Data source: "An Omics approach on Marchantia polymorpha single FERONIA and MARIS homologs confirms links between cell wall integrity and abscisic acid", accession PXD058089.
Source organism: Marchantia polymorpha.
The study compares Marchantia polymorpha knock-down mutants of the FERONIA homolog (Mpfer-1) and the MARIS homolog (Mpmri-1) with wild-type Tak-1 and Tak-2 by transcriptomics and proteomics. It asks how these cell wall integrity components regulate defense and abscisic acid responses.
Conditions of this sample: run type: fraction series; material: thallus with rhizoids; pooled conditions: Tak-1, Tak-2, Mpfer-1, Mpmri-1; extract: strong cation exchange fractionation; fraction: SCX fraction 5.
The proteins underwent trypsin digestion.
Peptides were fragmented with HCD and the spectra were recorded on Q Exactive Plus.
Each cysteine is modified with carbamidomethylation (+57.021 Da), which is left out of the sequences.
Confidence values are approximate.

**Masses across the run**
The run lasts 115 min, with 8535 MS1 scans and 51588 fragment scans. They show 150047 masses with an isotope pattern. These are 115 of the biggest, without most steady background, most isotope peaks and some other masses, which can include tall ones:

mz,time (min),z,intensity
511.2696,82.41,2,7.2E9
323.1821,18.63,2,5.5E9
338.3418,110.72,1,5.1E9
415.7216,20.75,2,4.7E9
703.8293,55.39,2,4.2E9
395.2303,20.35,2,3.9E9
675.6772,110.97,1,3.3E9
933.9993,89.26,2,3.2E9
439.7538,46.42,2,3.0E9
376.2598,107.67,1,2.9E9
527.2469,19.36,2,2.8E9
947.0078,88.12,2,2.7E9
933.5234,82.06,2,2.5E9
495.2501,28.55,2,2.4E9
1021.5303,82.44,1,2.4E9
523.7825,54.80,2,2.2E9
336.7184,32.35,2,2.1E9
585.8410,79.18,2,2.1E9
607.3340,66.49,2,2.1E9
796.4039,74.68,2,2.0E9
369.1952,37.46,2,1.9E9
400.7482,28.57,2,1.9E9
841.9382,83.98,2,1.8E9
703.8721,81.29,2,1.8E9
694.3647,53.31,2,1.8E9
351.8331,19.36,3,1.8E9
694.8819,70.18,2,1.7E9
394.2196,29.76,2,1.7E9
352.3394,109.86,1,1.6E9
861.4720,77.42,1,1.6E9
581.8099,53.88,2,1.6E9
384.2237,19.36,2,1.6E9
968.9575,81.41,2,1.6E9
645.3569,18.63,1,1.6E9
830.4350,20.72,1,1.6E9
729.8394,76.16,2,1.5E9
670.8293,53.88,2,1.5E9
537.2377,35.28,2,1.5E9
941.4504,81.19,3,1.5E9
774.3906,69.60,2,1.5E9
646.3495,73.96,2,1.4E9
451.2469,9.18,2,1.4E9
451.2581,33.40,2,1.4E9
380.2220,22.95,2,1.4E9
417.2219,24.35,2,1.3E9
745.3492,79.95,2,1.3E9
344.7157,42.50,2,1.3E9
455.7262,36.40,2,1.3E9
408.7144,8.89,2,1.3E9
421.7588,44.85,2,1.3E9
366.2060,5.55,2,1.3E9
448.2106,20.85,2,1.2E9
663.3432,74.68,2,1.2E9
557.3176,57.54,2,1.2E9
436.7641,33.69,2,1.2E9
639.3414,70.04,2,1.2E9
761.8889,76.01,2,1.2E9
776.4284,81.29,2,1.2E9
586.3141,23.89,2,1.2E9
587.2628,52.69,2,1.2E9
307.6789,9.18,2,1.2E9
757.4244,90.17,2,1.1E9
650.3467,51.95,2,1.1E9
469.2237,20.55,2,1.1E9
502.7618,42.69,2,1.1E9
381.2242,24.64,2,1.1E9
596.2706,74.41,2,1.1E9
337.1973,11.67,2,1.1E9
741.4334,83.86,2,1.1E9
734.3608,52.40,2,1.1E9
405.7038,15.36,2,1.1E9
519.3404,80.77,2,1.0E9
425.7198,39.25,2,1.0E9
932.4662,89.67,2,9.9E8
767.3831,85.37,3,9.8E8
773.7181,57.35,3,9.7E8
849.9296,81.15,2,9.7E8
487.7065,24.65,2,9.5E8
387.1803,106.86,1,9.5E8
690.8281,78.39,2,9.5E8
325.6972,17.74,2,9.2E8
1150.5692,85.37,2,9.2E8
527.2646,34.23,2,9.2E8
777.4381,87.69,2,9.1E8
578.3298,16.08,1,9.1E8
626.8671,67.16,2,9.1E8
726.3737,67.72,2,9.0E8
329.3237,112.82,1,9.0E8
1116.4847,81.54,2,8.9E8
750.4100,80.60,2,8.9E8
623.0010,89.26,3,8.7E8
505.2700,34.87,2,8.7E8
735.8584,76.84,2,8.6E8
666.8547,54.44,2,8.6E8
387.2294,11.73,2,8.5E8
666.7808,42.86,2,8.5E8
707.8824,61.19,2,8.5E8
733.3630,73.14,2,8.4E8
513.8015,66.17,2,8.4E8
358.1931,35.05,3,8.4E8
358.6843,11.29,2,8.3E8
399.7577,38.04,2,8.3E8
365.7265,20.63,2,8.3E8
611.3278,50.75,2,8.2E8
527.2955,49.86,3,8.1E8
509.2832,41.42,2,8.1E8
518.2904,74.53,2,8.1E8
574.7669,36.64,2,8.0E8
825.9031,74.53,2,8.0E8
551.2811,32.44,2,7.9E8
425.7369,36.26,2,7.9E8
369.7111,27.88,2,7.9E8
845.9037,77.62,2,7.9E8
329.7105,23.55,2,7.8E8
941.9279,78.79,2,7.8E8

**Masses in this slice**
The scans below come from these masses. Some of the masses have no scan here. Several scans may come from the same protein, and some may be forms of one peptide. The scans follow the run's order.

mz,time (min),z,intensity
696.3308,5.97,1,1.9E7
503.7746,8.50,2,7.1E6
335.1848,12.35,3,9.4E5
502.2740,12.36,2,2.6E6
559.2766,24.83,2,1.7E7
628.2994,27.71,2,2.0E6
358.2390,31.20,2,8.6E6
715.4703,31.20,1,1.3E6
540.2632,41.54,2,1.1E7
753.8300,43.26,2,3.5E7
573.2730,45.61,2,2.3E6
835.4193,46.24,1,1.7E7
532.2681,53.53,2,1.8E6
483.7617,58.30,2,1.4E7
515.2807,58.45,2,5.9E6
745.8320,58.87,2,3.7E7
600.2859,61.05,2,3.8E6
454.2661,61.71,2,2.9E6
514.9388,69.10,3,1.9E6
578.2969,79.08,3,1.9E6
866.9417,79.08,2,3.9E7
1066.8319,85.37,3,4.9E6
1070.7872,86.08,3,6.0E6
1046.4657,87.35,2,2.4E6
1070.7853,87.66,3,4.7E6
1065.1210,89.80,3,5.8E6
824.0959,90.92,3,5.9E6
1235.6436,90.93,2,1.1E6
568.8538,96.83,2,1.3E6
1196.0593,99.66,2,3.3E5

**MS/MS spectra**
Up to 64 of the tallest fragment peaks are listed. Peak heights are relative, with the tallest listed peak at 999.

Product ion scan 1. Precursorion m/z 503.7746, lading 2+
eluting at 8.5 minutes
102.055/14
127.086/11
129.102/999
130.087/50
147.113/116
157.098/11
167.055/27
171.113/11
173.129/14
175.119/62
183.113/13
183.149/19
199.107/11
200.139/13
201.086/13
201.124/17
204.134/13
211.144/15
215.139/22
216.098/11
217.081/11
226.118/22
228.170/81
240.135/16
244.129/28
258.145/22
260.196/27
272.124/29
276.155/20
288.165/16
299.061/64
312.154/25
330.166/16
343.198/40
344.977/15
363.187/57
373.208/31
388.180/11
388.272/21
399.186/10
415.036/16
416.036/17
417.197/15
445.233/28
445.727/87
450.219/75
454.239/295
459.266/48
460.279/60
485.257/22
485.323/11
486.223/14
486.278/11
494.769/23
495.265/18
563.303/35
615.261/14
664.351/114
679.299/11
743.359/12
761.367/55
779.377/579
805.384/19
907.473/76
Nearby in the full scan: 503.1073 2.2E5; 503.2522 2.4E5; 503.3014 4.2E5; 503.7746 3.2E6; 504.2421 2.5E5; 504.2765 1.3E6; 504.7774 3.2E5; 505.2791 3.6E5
Fragment assignments:
147.113  y1
276.155  y2
363.187  y3
450.219  y4
563.303  y5
664.351  y6
779.377  y7
907.473  y8
454.239  y8++
228.170  b2
343.198  b3
129.102  y1-H2O
130.087  y1-NH3
258.145  y2-H2O
761.367  y7-H2O
445.233  y8-H2O++
445.727  y8-NH3++
211.144  b2-NH3
494.769  prec-H2O++
495.265  prec-NH3++
173.129  LS-CO internal
183.113  LS-H2O internal
201.124  LS internal
215.139  TL internal
217.081  DT internal
244.129  KD internal
312.154  DTL-H2O internal
330.166  DTL internal
417.197  DTLS internal
102.055  imm E
Match: VKDTLSSEK
Estimated probability: 99%
Other possibilities: -
From: Tyrosinase copper-binding domain-containing protein (Mp_5g19980, A0AAF6BK96)

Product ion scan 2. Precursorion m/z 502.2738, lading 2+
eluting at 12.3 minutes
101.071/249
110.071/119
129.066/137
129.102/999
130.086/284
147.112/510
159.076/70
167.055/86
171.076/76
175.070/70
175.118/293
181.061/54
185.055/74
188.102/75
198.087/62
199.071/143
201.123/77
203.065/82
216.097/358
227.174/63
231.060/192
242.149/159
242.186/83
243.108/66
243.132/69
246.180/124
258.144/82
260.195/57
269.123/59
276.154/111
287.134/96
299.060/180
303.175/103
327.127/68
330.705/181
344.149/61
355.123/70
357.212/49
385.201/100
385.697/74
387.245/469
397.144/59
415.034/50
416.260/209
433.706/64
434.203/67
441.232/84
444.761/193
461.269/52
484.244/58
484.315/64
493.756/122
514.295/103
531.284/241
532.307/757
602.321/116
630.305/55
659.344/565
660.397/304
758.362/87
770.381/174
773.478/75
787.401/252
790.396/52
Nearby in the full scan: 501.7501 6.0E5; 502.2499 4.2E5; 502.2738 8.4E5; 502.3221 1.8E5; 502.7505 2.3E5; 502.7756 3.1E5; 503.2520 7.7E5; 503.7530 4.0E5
Fragment assignments:
147.112  y1
246.180  y2
532.307  y5
660.397  y6
330.705  y6++
773.478  y7
387.245  y7++
444.761  y8++
231.060  b2
630.305  b6
758.362  b7
129.102  y1-H2O
130.086  y1-NH3
357.212  y3-NH3
514.295  y5-H2O
258.144  y5-NH3++
203.065  a2
493.756  prec-NH3++
269.123  GTQ-H2O internal
287.134  GTQ internal
101.071  imm Q
Match: DDLKGTQVK
Estimated probability: 99%
Other possibilities: -
From: Tyrosinase copper-binding domain-containing protein (Mp_5g19980, A0AAF6BK96)
Likely interfering peptide: TNQGADLQR, 2+, precursor 501.75. Ions: y1 175.118, b2 216.097, y2 303.175, y3 416.260, y4 531.284, y5 602.321, y6 659.344, y7 787.401

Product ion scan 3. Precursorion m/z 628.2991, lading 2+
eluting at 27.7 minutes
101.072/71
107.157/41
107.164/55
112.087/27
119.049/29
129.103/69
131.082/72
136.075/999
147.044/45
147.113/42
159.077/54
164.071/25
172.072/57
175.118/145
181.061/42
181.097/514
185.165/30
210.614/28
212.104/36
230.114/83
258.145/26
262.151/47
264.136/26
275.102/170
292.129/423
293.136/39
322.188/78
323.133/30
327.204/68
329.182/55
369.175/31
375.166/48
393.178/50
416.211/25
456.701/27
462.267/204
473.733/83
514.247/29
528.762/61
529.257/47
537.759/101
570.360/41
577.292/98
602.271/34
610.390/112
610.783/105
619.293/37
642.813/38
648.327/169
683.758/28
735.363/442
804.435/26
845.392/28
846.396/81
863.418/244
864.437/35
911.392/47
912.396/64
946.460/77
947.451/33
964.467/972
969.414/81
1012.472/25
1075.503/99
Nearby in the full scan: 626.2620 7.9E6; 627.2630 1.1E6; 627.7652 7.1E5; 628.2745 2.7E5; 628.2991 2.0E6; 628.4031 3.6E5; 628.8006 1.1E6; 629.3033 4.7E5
Fragment assignments:
175.118  y1
262.151  y2
462.267  y4
577.292  y5
648.327  y6
735.363  y7
863.418  y8
964.467  y9
292.129  b2
393.178  b3
846.396  y8-NH3
946.460  y9-H2O
947.451  y9-NH3
473.733  y9-H2O++
1075.503  y10-NH3
537.759  y10-H2O++
275.102  b2-NH3
375.166  b3-H2O
264.136  a2
619.293  prec-H2O++
131.082  SA-CO internal
159.077  SA internal
212.104  QT-H2O internal
230.114  QT internal
101.072  imm Q
112.087  imm R-NH3
136.075  imm Y
Match: YQTQSADSLSR
Estimated probability: 99%
Other possibilities: -
From: WRC domain-containing protein (AXG93_1757s1130, A0A176WN48)

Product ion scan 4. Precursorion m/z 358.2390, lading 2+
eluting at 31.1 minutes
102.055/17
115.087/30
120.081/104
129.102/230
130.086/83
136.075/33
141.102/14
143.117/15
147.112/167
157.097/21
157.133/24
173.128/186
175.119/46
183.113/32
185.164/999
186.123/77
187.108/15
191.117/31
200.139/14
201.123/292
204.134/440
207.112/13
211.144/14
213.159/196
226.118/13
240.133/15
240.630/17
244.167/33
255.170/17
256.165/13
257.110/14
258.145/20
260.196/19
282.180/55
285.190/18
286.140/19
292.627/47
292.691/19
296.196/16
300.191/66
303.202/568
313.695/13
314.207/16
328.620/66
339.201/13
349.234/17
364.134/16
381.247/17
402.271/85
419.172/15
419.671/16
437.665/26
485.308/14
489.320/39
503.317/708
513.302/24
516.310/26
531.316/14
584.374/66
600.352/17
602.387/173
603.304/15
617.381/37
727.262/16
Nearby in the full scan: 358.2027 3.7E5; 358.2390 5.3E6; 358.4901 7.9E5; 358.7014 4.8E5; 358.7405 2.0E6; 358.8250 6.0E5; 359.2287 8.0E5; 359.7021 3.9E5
Fragment assignments:
147.112  y1
204.134  y2
303.202  y3
402.271  y4
503.317  y5
602.387  y6
213.159  b2
314.207  b3
129.102  y1-H2O
130.086  y1-NH3
186.123  y2-H2O
187.108  y2-NH3
285.190  y3-H2O
485.308  y5-H2O
584.374  y6-H2O
292.691  y6-H2O++
296.196  b3-H2O
185.164  a2
349.234  prec-H2O++
157.097  VG internal
173.128  VT-CO internal
183.113  VT-H2O internal
201.123  VT internal
256.165  VVG internal
282.180  VTV-H2O internal
300.191  VTV internal
Match: LVTVVGK
Estimated probability: 99%
Other possibilities: -
From: 1-(5-phosphoribosyl)-5-[(5-phosphoribosylamino)methylideneamino] imidazole-4-carboxamide isomerase HISN3, chloroplastic (AXG93_4485s1210, A0A176WGB4)

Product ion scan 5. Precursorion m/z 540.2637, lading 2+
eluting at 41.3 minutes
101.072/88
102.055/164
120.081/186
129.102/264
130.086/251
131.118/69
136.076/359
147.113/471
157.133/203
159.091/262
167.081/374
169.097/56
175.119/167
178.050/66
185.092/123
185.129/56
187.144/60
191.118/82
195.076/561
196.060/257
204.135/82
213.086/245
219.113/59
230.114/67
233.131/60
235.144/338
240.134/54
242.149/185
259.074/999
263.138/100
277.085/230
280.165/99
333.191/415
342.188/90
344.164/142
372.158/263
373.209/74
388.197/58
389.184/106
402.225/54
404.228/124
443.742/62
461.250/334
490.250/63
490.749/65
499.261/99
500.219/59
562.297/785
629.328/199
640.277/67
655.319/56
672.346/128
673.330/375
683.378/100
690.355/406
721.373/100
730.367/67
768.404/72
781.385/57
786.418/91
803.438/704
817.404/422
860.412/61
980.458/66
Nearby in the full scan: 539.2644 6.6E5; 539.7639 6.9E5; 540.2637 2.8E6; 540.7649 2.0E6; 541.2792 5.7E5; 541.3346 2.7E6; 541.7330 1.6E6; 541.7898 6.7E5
Fragment assignments:
147.113  y1
333.191  y2
404.228  y3
461.250  y4
562.297  y5
690.355  y6
803.438  y7
402.225  y7++
277.085  b2
129.102  y1-H2O
130.086  y1-NH3
672.346  y6-H2O
673.330  y6-NH3
786.418  y7-NH3
213.086  b2-CH4SO
259.074  b2-H2O
372.158  b3-H2O
500.219  b4-H2O
102.055  a1
230.114  QT internal
242.149  LQ internal
389.184  M(ox)LQ internal
101.072  imm Q
159.091  imm W
Match: EM(ox)LQTGAWK
Estimated probability: 99%
Other possibilities: -
From: phenylalanine--tRNA ligase (AXG93_4225s1420, A0A176WRT3)

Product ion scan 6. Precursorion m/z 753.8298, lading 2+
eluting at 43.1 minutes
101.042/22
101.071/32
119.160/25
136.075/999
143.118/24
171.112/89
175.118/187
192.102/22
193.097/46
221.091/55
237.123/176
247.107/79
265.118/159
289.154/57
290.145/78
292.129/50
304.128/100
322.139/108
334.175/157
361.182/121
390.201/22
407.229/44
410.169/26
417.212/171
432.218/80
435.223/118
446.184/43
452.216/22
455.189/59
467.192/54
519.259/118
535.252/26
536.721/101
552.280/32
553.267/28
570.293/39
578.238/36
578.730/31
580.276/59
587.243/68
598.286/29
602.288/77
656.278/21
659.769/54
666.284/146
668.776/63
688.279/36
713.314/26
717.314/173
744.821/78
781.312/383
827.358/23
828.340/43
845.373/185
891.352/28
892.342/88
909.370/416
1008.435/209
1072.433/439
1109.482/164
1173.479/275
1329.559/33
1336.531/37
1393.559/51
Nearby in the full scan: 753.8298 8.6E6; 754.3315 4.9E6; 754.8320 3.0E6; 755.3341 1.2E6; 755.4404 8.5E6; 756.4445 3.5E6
Fragment assignments:
175.118  y1
290.145  y2
361.182  y3
432.218  y4
666.284  y6
781.312  y7
909.370  y8
455.189  y8++
1072.433  y9
536.721  y9++
1173.479  y10
587.243  y10++
668.776  y11++
1393.559  y12
171.112  b2
334.175  b3
435.223  b4
598.286  b5
602.288  y6-CH4SO
717.314  y7-CH4SO
845.373  y8-CH4SO
891.352  y8-H2O
892.342  y8-NH3
446.184  y8-H2O++
1008.435  y9-CH4SO
1109.482  y10-CH4SO
578.238  y10-H2O++
578.730  y10-NH3++
659.769  y11-H2O++
1329.559  y12-CH4SO
688.279  y12-H2O++
417.212  b4-H2O
580.276  b5-H2O
143.118  a2
407.229  a4
570.293  a5
744.821  prec-H2O++
193.097  GY-CO internal
221.091  GY internal
237.123  YT-CO internal
247.107  YT-H2O internal
265.118  YT internal
292.129  YQ internal
304.128  GYT-H2O internal
322.139  GYT internal
101.071  imm Q
136.075  imm Y
Match: LGYTYQDM(ox)SAADR
Estimated probability: 99%
Other possibilities: -
From: Tyrosinase copper-binding domain-containing protein (Mp_5g19980, A0AAF6BK96)

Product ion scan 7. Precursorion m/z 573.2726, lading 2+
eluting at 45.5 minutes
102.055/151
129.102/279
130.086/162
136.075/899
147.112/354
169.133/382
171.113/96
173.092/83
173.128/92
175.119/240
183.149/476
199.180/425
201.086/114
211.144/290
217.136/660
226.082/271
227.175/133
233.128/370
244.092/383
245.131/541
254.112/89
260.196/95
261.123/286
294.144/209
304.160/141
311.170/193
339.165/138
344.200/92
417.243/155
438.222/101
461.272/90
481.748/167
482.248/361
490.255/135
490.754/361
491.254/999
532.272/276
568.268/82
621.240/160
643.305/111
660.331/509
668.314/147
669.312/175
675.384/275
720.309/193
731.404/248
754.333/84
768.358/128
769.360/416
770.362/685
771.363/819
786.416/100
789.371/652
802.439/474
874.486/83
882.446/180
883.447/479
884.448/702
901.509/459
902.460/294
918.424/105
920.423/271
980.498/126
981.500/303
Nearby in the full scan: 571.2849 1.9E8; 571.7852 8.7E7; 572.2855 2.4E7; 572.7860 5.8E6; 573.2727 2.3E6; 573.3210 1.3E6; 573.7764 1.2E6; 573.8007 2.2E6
Fragment assignments:
175.119  y1
304.160  y2
417.243  y3
532.272  y4
660.331  y5
789.371  y6
902.460  y7
244.092  b2
643.305  y5-NH3
771.363  y6-H2O
884.448  y7-H2O
226.082  b2-H2O
339.165  b3-H2O
102.055  a1
Match: ENIEQDIER
Estimated probability: 90%
Other possibilities: -
From: Uncharacterized protein (AXG93_1200s1510, A0A176WJS4)
Likely interfering peptide: IMVAAAQSNLK, 2+, precursor 573.32. Ions: y1 147.112, b2 245.131, y2 260.196, b3 344.200, y4 461.272, y7 731.404, y8 802.439, y9 901.509

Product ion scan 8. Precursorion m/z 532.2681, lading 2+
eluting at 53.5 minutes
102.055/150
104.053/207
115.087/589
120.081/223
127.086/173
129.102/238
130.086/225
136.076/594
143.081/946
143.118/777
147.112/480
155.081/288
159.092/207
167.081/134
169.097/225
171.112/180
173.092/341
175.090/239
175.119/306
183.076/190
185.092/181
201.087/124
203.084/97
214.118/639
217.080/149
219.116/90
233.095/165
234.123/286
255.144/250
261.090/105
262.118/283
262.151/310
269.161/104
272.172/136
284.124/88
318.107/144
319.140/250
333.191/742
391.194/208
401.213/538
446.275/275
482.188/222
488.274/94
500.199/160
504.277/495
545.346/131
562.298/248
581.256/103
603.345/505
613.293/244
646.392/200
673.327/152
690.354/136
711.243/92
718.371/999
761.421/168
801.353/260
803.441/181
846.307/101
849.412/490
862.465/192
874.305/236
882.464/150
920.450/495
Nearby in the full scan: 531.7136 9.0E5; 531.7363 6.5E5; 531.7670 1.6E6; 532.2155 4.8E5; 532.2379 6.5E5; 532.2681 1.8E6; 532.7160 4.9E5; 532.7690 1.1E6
Compared with scan 5, the neutral mass is about 15.99 Da lighter. The peaks in common include scan 5's y1, y2, y5, y6 and y7. Shifted by that mass: scan 5's b2 to 261.090.
Fragment assignments:
147.112  y1
333.191  y2
562.298  y5
690.354  y6
803.441  y7
261.090  b2
129.102  y1-H2O
130.086  y1-NH3
673.327  y6-NH3
102.055  a1
233.095  a2
104.053  imm M
159.092  imm W
Match: EMLQTGAWK
Estimated probability: 99%
Other possibilities: -
From: phenylalanine--tRNA ligase (AXG93_4225s1420, A0A176WRT3)
Likely interfering peptide: EATDTVIWK, 2+, precursor 531.78. Ions: b2 201.087, y3 446.275, y4 545.346, y5 646.392, y6 761.421, y7 862.465

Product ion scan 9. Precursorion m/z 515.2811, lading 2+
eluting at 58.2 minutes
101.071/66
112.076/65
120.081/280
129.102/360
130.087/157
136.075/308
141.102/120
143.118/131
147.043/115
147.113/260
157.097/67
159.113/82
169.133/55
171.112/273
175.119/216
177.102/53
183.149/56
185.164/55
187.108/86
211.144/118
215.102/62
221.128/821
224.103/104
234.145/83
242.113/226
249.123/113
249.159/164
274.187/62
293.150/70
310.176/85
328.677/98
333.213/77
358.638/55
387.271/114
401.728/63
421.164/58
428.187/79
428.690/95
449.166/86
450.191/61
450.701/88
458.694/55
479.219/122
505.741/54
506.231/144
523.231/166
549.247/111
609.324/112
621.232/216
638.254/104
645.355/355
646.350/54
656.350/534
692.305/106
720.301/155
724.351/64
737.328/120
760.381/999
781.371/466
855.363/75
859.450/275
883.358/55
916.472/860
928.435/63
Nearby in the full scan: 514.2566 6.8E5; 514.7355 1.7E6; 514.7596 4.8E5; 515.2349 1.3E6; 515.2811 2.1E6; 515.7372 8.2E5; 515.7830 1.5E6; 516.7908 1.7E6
Fragment assignments:
175.119  y1
274.187  y2
387.271  y3
645.355  y5
760.381  y6
859.450  y7
916.472  y8
171.112  b2
143.118  a2
Match: LGVDEELVR
Estimated probability: 99%
Other possibilities: -
From: 1-(5-phosphoribosyl)-5-[(5-phosphoribosylamino)methylideneamino] imidazole-4-carboxamide isomerase HISN3, chloroplastic (AXG93_4485s1210, A0A176WGB4)
Likely interfering peptide: TFGDFEVSK, 2+, precursor 515.25. Ions: y1 147.113, y2 234.145, b2 249.123, y3 333.213, y5 609.324, y6 724.351, y7 781.371, y8 928.435

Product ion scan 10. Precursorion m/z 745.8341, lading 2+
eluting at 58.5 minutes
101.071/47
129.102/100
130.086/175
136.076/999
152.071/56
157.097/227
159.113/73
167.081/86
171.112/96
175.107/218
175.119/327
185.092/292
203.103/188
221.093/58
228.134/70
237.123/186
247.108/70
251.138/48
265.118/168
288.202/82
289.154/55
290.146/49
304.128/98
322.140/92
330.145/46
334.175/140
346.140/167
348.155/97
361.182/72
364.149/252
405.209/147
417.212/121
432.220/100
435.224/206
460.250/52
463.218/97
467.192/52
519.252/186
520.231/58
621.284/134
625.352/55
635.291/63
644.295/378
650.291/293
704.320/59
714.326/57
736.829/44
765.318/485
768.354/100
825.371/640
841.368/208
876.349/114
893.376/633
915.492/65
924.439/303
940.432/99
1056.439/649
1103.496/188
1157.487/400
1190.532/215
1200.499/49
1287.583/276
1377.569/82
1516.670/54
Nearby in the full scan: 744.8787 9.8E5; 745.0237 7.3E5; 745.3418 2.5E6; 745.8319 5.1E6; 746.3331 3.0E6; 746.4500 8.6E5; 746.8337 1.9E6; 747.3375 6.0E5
Compared with scan 6, the neutral mass is about 15.99 Da lighter. Shared peaks include scan 6's b2, b3, b4, y1, y2, y3 and y4. Moved by the same mass: that scan's y6 to 650.291, y7 to 765.318, y8 to 893.376, y9 to 1056.439, y10 to 1157.487.
Fragment assignments:
175.119  y1
290.146  y2
361.182  y3
432.220  y4
519.252  y5
650.291  y6
765.318  y7
893.376  y8
1056.439  y9
1157.487  y10
1377.569  y12
171.112  b2
334.175  b3
435.224  b4
841.368  b7
876.349  y8-NH3
417.212  b4-H2O
736.829  prec-H2O++
221.093  GY internal
237.123  YT-CO internal
247.108  YT-H2O internal
265.118  YT internal
304.128  GYT-H2O internal
322.140  GYT internal
101.071  imm Q
136.076  imm Y
Match: LGYTYQDMSAADR
Estimated probability: 99%
Other possibilities: -
From: Tyrosinase copper-binding domain-containing protein (Mp_5g19980, A0AAF6BK96)

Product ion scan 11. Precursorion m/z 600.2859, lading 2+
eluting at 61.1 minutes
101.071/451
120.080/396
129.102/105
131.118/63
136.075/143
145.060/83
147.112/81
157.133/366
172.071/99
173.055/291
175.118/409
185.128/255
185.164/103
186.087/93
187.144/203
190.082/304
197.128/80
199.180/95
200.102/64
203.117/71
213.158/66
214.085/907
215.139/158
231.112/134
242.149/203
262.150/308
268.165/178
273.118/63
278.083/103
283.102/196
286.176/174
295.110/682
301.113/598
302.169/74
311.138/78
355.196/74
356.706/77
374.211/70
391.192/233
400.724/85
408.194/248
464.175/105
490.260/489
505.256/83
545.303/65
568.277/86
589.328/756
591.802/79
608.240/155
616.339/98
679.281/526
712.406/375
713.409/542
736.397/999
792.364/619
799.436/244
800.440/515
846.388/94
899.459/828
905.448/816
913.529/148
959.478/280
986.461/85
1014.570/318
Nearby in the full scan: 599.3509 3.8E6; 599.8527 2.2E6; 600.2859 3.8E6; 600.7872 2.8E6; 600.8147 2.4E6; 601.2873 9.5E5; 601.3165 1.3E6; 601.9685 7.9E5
Fragment assignments:
175.118  y1
391.192  y3
490.260  y4
589.328  y5
736.397  y6
899.459  y7
173.055  b2
301.113  b3
464.175  b4
505.256  y8-H2O++
283.102  b3-H2O
145.060  a2
273.118  a3
101.071  imm Q
120.080  imm F
136.075  imm Y
Match: DGQYFVVTDR
Estimated probability: 99%
Other possibilities: -
From: 1-(5-phosphoribosyl)-5-[(5-phosphoribosylamino)methylideneamino] imidazole-4-carboxamide isomerase HISN3, chloroplastic (AXG93_4485s1210, A0A176WGB4)
Likely interfering peptide: AITLSPIQAQR, 2+, precursor 599.35. Ions: b2 185.128, b3 286.176, y3 374.211, y6 712.406, y7 799.436

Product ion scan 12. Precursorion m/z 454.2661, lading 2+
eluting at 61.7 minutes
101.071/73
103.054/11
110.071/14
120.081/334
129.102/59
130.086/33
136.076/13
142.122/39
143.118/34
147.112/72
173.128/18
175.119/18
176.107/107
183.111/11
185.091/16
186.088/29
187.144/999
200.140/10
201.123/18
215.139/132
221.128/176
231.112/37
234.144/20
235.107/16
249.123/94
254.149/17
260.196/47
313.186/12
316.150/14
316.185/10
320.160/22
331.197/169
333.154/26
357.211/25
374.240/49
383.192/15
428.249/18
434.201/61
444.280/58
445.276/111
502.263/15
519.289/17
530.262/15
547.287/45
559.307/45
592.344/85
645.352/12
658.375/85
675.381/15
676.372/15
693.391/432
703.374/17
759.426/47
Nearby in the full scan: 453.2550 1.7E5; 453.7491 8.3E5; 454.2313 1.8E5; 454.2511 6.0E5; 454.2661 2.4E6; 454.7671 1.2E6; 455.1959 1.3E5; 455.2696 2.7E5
Fragment assignments:
147.112  y1
260.196  y2
374.240  y3
445.276  y4
592.344  y5
693.391  y6
215.139  b2
316.185  b3
129.102  y1-H2O
130.086  y1-NH3
357.211  y3-NH3
428.249  y4-NH3
675.381  y6-H2O
187.144  a2
186.088  AN internal
221.128  TF-CO internal
231.112  TF-H2O internal
249.123  TF internal
320.160  TFA internal
333.154  FAN internal
434.201  TFAN internal
120.081  imm F
Match: TITFANLK
Estimated probability: 99%
Other possibilities: -
From: Tyrosinase copper-binding domain-containing protein (Mp_5g19980, A0AAF6BK96)

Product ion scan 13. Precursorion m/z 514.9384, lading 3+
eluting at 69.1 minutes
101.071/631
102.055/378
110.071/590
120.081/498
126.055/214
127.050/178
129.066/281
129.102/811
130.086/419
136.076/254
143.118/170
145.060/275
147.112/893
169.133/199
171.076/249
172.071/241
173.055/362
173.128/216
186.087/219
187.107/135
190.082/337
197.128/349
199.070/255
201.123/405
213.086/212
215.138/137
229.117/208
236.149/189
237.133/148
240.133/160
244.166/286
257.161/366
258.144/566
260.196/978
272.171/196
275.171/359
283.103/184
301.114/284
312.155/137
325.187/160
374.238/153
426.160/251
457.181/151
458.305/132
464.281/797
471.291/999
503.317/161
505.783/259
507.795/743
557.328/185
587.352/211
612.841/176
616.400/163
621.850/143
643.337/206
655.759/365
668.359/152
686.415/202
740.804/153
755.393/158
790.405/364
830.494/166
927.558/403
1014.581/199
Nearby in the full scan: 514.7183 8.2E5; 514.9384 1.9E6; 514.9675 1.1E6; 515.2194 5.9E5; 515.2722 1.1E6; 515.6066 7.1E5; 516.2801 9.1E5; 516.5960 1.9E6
Fragment assignments:
147.112  y1
260.196  y2
503.317  y4
616.400  y5
830.494  y7
927.558  y8
464.281  y8++
1014.581  y9
507.795  y9++
557.328  y10++
621.850  y11++
173.055  b2
301.114  b3
129.102  y1-H2O
130.086  y1-NH3
612.841  y11-H2O++
283.103  b3-H2O
145.060  a2
312.155  PDV internal
668.359  PDVIKD internal
101.071  imm Q
102.055  imm E
Match: DGQEVSPDVIKDLK
Estimated probability: 99%
Other possibilities: -
From: phenylalanine--tRNA ligase (AXG93_4225s1420, A0A176WRT3)

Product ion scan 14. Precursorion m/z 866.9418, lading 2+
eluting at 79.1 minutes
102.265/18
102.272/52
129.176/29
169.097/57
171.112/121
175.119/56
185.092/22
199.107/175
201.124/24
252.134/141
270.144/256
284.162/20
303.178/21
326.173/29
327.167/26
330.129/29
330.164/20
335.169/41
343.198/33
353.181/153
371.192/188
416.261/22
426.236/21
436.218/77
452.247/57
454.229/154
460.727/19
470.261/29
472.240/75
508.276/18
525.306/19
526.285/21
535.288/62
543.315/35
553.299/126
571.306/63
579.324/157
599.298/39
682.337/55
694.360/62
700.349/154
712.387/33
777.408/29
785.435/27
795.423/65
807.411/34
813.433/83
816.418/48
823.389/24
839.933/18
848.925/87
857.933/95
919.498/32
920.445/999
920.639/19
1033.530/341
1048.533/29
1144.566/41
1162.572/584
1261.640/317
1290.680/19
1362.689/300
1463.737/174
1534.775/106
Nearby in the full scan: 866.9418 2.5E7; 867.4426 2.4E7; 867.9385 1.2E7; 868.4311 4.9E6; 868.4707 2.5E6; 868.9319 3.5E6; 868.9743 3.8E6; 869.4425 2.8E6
Fragment assignments:
175.119  y1
303.178  y2
416.261  y3
579.324  y4
823.389  y6
920.445  y7
460.727  y7++
1033.530  y8
1162.572  y9
1261.640  y10
1362.689  y11
1463.737  y12
1534.775  y13
816.418  y14++
199.107  b2
270.144  b3
371.192  b4
472.240  b5
571.306  b6
700.349  b7
813.433  b8
1144.566  y9-H2O
807.411  y14-H2O++
252.134  b3-H2O
353.181  b4-H2O
454.229  b5-H2O
553.299  b6-H2O
682.337  b7-H2O
795.423  b8-H2O
171.112  a2
343.198  a4
543.315  a6
785.435  a8
857.933  prec-H2O++
169.097  PA internal
201.124  TV internal
330.164  TVE internal
470.261  PATTV internal
Match: TPATTVELPEDYLQR
Estimated probability: 99%
Other possibilities: -
From: phenylalanine--tRNA ligase (AXG93_4225s1420, A0A176WRT3)

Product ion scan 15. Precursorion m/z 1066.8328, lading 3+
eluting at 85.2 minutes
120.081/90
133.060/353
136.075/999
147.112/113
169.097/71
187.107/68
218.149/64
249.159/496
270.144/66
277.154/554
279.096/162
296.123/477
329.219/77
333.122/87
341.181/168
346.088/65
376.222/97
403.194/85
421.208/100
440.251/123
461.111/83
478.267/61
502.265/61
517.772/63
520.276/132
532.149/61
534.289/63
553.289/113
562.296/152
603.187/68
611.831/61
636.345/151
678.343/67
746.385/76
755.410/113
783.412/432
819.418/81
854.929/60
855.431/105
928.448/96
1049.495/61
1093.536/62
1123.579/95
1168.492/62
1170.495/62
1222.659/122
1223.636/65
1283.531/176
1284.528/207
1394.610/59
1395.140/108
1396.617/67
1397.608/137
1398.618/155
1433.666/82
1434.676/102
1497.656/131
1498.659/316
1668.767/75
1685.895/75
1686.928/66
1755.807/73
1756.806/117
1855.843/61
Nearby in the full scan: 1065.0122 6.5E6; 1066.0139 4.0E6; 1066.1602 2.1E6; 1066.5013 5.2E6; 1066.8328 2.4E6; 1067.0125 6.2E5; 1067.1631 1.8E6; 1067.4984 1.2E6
Fragment assignments:
133.060  y1
296.123  y2
783.412  b7
1123.579  b11
562.296  b11++
1222.659  b12
611.831  b12++
819.418  b17++
854.929  b18++
1093.536  b23++
279.096  y2-NH3
517.772  b10-H2O++
553.289  b11-H2O++
746.385  b15-H2O++
270.144  PAT internal
341.181  PATA internal
346.088  DDD internal
440.251  PATAV internal
461.111  DDDD internal
636.345  PDRPAV internal
120.081  imm F
136.075  imm Y
855.431  b18++ M+1
Match: FPDRPAVPATAVGTEGAAFTSAAAADDDDLYN via the M+2 peak
Estimated probability: 90%
Other possibilities: -
From: Uncharacterized protein (AXG93_1200s1510, A0A176WJS4)

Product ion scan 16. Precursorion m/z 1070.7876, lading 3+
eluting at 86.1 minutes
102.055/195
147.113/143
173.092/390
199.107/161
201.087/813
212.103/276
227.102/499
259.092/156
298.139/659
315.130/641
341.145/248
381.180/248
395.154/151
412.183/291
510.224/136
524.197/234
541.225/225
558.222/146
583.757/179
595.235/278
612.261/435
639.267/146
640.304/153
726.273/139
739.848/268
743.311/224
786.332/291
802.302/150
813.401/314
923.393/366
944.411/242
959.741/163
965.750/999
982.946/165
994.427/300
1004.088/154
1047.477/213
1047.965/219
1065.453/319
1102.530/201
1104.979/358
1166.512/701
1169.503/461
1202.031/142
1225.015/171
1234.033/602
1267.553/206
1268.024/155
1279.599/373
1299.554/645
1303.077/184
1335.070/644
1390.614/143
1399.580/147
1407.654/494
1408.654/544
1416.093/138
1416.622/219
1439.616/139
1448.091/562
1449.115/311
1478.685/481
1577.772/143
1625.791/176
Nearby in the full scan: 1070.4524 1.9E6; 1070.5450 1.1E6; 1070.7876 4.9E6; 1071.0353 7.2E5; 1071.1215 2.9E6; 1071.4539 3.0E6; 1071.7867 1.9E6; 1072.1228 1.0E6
Fragment assignments:
147.113  y1
381.180  y3
510.224  y4
639.267  y5
786.332  y6
923.393  y7
994.427  y8
1065.453  y9
1166.512  y10
583.757  y10++
1279.599  y11
640.304  y11++
1407.654  y12
1478.685  y13
739.848  y13++
1577.772  y14
982.946  y17++
1047.477  y18++
1104.979  y19++
1169.503  y20++
1234.033  y21++
1299.554  y22++
1335.070  y23++
1399.580  y24++
965.750  y25+++
201.087  b2
315.130  b3
412.183  b4
541.225  b5
612.261  b6
743.311  b7
1390.614  y12-NH3
1202.031  y21-CH4SO++
1225.015  y21-H2O++
1267.553  y22-CH4SO++
395.154  b4-NH3
524.197  b5-NH3
595.235  b6-NH3
726.273  b7-NH3
173.092  a2
199.107  PE-CO internal
212.103  NP internal
227.102  PE internal
259.092  EE internal
298.139  PEA internal
341.145  ENP internal
558.222  PEAME internal
102.055  imm E
1408.654  y12 M+1
Match: AENPEAMEEDEEEEVAQITAAHFEESM(ox)K via the M+1 peak
Estimated probability: 99%
Other possibilities: -
From: Uncharacterized protein (AXG93_1200s1510, A0A176WJS4)

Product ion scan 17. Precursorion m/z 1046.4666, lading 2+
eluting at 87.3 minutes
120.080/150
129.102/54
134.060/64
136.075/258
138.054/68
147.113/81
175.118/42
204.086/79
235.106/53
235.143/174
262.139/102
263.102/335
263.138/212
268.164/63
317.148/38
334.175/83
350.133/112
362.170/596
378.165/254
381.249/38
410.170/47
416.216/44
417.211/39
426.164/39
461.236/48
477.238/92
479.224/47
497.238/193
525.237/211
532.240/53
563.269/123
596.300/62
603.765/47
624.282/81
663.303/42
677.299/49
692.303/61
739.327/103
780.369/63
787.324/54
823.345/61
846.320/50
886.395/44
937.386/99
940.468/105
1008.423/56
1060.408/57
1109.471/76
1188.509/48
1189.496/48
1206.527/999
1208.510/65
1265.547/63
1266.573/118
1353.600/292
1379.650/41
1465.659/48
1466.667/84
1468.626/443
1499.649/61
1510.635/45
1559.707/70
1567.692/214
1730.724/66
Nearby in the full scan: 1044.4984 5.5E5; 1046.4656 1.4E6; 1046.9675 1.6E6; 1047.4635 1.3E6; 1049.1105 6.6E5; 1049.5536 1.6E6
Fragment assignments:
147.113  y1
262.139  y2
563.269  y5
692.303  y6
823.345  y7
937.386  y8
1008.423  y9
1109.471  y10
1206.527  y11
603.765  y11++
1353.600  y12
677.299  y12++
1468.626  y13
1567.692  y14
1730.724  y15
263.102  b2
362.170  b3
525.237  b4
739.327  b6
886.395  b7
129.102  y1-H2O
1188.509  y11-H2O
1189.496  y11-NH3
235.106  a2
334.175  a3
497.238  a4
235.143  VY-CO internal
263.138  VY internal
378.165  DVY internal
417.211  FPTA internal
120.080  imm F
136.075  imm Y
Match: FDVYVDFPTANMESDVDK
Estimated probability: 99%
Other possibilities: -
From: Tyrosinase copper-binding domain-containing protein (Mp_5g19980, A0AAF6BK96)

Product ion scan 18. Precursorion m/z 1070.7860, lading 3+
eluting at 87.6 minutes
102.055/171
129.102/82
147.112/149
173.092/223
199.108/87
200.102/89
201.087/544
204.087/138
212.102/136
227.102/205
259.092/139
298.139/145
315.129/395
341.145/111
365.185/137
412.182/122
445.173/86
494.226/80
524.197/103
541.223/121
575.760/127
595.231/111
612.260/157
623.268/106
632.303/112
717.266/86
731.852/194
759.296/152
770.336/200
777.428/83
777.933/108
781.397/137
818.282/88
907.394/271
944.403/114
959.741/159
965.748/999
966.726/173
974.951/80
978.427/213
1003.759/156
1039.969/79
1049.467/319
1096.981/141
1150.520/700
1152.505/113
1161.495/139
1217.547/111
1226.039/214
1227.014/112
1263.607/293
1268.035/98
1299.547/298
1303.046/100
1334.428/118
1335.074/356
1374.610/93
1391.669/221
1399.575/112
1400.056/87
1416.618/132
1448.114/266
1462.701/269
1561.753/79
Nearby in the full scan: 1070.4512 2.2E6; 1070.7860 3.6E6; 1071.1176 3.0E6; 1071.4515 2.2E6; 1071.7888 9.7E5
Fragment assignments:
147.112  y1
365.185  y3
494.226  y4
623.268  y5
770.336  y6
907.394  y7
978.427  y8
1049.467  y9
1150.520  y10
575.760  y10++
1263.607  y11
632.303  y11++
1391.669  y12
1462.701  y13
731.852  y13++
1561.753  y14
781.397  y14++
974.951  y17++
1096.981  y19++
1161.495  y20++
1226.039  y21++
1299.547  y22++
1335.074  y23++
1399.575  y24++
1448.114  y25++
965.748  y25+++
1003.759  y26+++
201.087  b2
315.129  b3
412.182  b4
541.223  b5
612.260  b6
759.296  b7
129.102  y1-H2O
1152.505  y20-H2O++
524.197  b5-NH3
595.231  b6-NH3
173.092  a2
199.108  PE-CO internal
200.102  AQ internal
212.102  NP internal
227.102  PE internal
259.092  EE internal
298.139  PEA internal
341.145  ENP internal
445.173  PEAM(ox) internal
102.055  imm E
Match: AENPEAM(ox)EEDEEEEVAQITAAHFEESMK via the M+1 peak
Estimated probability: 99%
Other possibilities: -
From: Uncharacterized protein (AXG93_1200s1510, A0A176WJS4)

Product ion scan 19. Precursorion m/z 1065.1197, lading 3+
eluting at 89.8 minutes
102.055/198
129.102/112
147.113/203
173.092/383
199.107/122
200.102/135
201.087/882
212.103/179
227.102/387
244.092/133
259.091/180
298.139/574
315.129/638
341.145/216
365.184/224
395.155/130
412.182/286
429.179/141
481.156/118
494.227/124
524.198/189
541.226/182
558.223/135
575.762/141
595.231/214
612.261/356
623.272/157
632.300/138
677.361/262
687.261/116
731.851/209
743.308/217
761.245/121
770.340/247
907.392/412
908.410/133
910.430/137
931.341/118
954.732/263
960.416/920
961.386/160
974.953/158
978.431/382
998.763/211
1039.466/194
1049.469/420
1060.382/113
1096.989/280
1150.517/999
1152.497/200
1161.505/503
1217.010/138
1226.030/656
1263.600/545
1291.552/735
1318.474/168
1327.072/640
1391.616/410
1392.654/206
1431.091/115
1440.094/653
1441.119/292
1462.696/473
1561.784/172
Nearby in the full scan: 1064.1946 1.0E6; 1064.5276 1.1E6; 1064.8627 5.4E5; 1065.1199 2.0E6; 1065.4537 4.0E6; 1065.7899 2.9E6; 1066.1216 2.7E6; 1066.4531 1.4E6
Fragment assignments:
147.113  y1
365.184  y3
494.227  y4
623.272  y5
770.340  y6
907.392  y7
978.431  y8
1049.469  y9
1150.517  y10
575.762  y10++
1263.600  y11
632.300  y11++
1462.696  y13
731.851  y13++
1561.784  y14
910.430  y16++
974.953  y17++
1039.466  y18++
1096.989  y19++
1161.505  y20++
1226.030  y21++
1291.552  y22++
1327.072  y23++
1440.094  y25++
201.087  b2
315.129  b3
412.182  b4
541.226  b5
612.261  b6
743.308  b7
129.102  y1-H2O
960.416  y8-H2O
1152.497  y20-H2O++
1217.010  y21-H2O++
1431.091  y25-H2O++
395.155  b4-NH3
524.198  b5-NH3
595.231  b6-NH3
173.092  a2
199.107  PE-CO internal
200.102  AQ internal
212.103  NP internal
227.102  PE internal
244.092  EN internal
259.091  EE internal
298.139  PEA internal
341.145  ENP internal
429.179  PEAM internal
558.223  PEAME internal
687.261  PEAMEE internal
102.055  imm E
Match: AENPEAMEEDEEEEVAQITAAHFEESMK
Estimated probability: 99%
Other possibilities: -
From: Uncharacterized protein (AXG93_1200s1510, A0A176WJS4)

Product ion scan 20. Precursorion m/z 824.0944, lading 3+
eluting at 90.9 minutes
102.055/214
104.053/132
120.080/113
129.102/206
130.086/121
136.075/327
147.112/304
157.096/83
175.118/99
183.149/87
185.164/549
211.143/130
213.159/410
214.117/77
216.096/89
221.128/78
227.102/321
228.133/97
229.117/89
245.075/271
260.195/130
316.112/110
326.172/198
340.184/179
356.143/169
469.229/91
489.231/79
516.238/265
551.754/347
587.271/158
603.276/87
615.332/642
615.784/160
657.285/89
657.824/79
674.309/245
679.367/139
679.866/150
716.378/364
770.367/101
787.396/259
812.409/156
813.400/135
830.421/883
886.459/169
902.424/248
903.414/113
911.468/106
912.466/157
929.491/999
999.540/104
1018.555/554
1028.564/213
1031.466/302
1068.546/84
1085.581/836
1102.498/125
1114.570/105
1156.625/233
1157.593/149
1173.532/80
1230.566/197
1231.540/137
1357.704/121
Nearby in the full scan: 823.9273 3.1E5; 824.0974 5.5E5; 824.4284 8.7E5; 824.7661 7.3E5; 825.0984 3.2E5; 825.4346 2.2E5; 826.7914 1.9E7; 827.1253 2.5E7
Fragment assignments:
147.112  y1
260.195  y2
615.332  y5
716.378  y6
830.421  y7
929.491  y8
1028.564  y9
1085.581  y10
1156.625  y11
213.159  b2
886.459  b8
999.540  b9
1114.570  b10
129.102  y1-H2O
130.086  y1-NH3
812.409  y7-H2O
813.400  y7-NH3
911.468  y8-H2O
912.466  y8-NH3
1068.546  y10-NH3
185.164  a2
157.096  GV internal
183.149  LP-CO internal
211.143  LP internal
214.117  VN internal
216.096  NT internal
227.102  PE internal
228.133  AGV internal
229.117  LD internal
245.075  DE internal
316.112  DEA internal
326.172  PLD internal
356.143  PEE internal
469.229  PEEI internal
489.231  PLDY internal
603.276  PLDYN internal
674.309  PLDYNA internal
102.055  imm E
136.075  imm Y
Match: VLPLDYNAIDEAAGVVNTPEEIK
Estimated probability: 99%
Other possibilities: -
From: Tyrosinase copper-binding domain-containing protein (Mp_5g19980, A0AAF6BK96)

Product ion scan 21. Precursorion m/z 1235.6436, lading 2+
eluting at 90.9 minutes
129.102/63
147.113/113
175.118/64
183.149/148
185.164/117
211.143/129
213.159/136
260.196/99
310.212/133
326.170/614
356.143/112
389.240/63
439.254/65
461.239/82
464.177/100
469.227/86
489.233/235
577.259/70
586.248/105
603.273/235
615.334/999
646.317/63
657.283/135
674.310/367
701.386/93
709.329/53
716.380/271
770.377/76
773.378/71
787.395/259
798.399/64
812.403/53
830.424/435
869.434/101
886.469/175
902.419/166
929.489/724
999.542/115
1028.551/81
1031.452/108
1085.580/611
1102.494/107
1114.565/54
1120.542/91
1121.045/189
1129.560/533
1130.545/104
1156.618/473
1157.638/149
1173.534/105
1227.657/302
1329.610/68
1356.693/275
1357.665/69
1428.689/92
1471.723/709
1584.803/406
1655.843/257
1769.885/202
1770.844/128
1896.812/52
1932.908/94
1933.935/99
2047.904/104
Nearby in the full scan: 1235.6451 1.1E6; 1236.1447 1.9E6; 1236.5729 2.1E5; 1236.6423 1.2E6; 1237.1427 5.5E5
Same neutral mass as scan 20, at another charge and at about the same time. Shared peaks include that scan's y2, y5, y6, y7, y8, y9, y10 and y11.
Fragment assignments:
147.113  y1
260.196  y2
389.240  y3
615.334  y5
716.380  y6
830.424  y7
929.489  y8
1028.551  y9
1085.580  y10
1156.618  y11
1227.657  y12
1356.693  y13
1471.723  y14
1584.803  y15
1655.843  y16
1769.885  y17
1129.560  y21++
213.159  b2
310.212  b3
701.386  b6
886.469  b8
999.542  b9
1114.565  b10
129.102  y1-H2O
1121.045  y21-NH3++
798.399  b7-NH3
869.434  b8-NH3
185.164  a2
183.149  LP-CO internal
211.143  LP internal
326.170  PLD internal
356.143  PEE internal
439.254  LPLD internal
464.177  DYNA internal
469.227  PEEI internal
489.233  PLDY internal
603.273  PLDYN internal
674.310  PLDYNA internal
Match: VLPLDYNAIDEAAGVVNTPEEIK
Estimated probability: 99%
Other possibilities: -
From: Tyrosinase copper-binding domain-containing protein (Mp_5g19980, A0AAF6BK96)

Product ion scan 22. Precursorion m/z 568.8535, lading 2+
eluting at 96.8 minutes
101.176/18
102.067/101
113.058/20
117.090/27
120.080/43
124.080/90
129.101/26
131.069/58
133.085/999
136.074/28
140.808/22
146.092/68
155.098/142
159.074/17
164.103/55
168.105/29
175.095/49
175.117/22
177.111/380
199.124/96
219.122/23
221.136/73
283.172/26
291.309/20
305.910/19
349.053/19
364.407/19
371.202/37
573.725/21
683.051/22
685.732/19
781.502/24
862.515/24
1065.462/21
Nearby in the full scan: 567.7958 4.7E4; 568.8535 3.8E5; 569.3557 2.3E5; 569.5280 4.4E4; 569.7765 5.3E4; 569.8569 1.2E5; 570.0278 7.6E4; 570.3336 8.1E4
Fragment assignments: -
Match: no peptide assigned

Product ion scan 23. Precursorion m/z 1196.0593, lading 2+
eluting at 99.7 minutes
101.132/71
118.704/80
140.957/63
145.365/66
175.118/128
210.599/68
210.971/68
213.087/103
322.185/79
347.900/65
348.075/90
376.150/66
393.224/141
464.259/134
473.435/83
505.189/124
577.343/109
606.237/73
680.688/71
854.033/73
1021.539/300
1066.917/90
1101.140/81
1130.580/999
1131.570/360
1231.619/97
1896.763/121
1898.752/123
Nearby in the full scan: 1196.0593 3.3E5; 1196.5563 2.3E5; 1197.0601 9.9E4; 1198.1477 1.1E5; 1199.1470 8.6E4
Fragment assignments: -
Match: unassigned

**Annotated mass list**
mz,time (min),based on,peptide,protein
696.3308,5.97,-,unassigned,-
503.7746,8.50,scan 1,VKDTLSSEK,Tyrosinase copper-binding domain-containing protein (A0AAF6BK96)
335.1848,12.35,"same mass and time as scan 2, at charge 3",DDLKGTQVK,Tyrosinase copper-binding domain-containing protein (A0AAF6BK96)
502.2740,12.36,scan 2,DDLKGTQVK,Tyrosinase copper-binding domain-containing protein (A0AAF6BK96)
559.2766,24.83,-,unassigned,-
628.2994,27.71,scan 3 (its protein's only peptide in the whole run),YQTQSADSLSR,WRC domain-containing protein (A0A176WN48) (rests on one peptide)
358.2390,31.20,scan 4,LVTVVGK,"1-(5-phosphoribosyl)-5-[(5-phosphoribosylamino)methylideneamino] imidazole-4-carboxamide isomerase HISN3, chloroplastic (A0A176WGB4)"
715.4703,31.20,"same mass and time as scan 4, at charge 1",LVTVVGK,"1-(5-phosphoribosyl)-5-[(5-phosphoribosylamino)methylideneamino] imidazole-4-carboxamide isomerase HISN3, chloroplastic (A0A176WGB4)"
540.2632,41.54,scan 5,EM(ox)LQTGAWK,phenylalanine--tRNA ligase (A0A176WRT3)
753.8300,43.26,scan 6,LGYTYQDM(ox)SAADR,Tyrosinase copper-binding domain-containing protein (A0AAF6BK96)
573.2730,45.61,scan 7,ENIEQDIER,Uncharacterized protein (A0A176WJS4)
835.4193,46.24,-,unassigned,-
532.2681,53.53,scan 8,EMLQTGAWK,phenylalanine--tRNA ligase (A0A176WRT3)
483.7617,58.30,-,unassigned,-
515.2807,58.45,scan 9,LGVDEELVR,"1-(5-phosphoribosyl)-5-[(5-phosphoribosylamino)methylideneamino] imidazole-4-carboxamide isomerase HISN3, chloroplastic (A0A176WGB4)"
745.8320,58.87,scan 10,LGYTYQDMSAADR,Tyrosinase copper-binding domain-containing protein (A0AAF6BK96)
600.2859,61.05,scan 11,DGQYFVVTDR,"1-(5-phosphoribosyl)-5-[(5-phosphoribosylamino)methylideneamino] imidazole-4-carboxamide isomerase HISN3, chloroplastic (A0A176WGB4)"
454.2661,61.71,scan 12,TITFANLK,Tyrosinase copper-binding domain-containing protein (A0AAF6BK96)
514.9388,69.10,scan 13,DGQEVSPDVIKDLK,phenylalanine--tRNA ligase (A0A176WRT3)
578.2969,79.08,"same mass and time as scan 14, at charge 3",TPATTVELPEDYLQR,phenylalanine--tRNA ligase (A0A176WRT3)
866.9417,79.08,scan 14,TPATTVELPEDYLQR,phenylalanine--tRNA ligase (A0A176WRT3)
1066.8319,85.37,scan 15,FPDRPAVPATAVGTEGAAFTSAAAADDDDLYN via the M+2 peak,Uncharacterized protein (A0A176WJS4)
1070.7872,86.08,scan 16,AENPEAMEEDEEEEVAQITAAHFEESM(ox)K via the M+1 peak,Uncharacterized protein (A0A176WJS4)
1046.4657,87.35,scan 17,FDVYVDFPTANMESDVDK,Tyrosinase copper-binding domain-containing protein (A0AAF6BK96)
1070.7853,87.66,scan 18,AENPEAM(ox)EEDEEEEVAQITAAHFEESMK via the M+1 peak,Uncharacterized protein (A0A176WJS4)
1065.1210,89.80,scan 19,AENPEAMEEDEEEEVAQITAAHFEESMK,Uncharacterized protein (A0A176WJS4)
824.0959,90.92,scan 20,VLPLDYNAIDEAAGVVNTPEEIK,Tyrosinase copper-binding domain-containing protein (A0AAF6BK96)
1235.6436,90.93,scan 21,VLPLDYNAIDEAAGVVNTPEEIK,Tyrosinase copper-binding domain-containing protein (A0AAF6BK96)
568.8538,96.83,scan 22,unassigned,-
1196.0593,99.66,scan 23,unassigned,-

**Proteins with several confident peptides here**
- Scans 1, 2, 6, 10, 12, 17, 20 and 21: 6 peptides of Tyrosinase copper-binding domain-containing protein (Mp_5g19980, A0AAF6BK96). These scans cover residues 235-257, 395-416, 470-478, 502-519 and 592-599 of its 603 residues.
- Scans 4, 9 and 11: 3 peptides of 1-(5-phosphoribosyl)-5-[(5-phosphoribosylamino)methylideneamino] imidazole-4-carboxamide isomerase HISN3, chloroplastic (AXG93_4485s1210, A0A176WGB4). These scans cover residues 219-225, 238-247 and 283-291 of its 356 residues.
- Scans 5, 8, 13 and 14: 3 peptides of phenylalanine--tRNA ligase (AXG93_4225s1420, A0A176WRT3). These scans cover residues 213-226, 261-269 and 347-361 of its 562 residues.
- Scans 7, 15, 16, 18 and 19: 3 peptides of Uncharacterized protein (AXG93_1200s1510, A0A176WJS4). These scans cover residues 713-721, 726-753 and 786-817 of its 817 residues.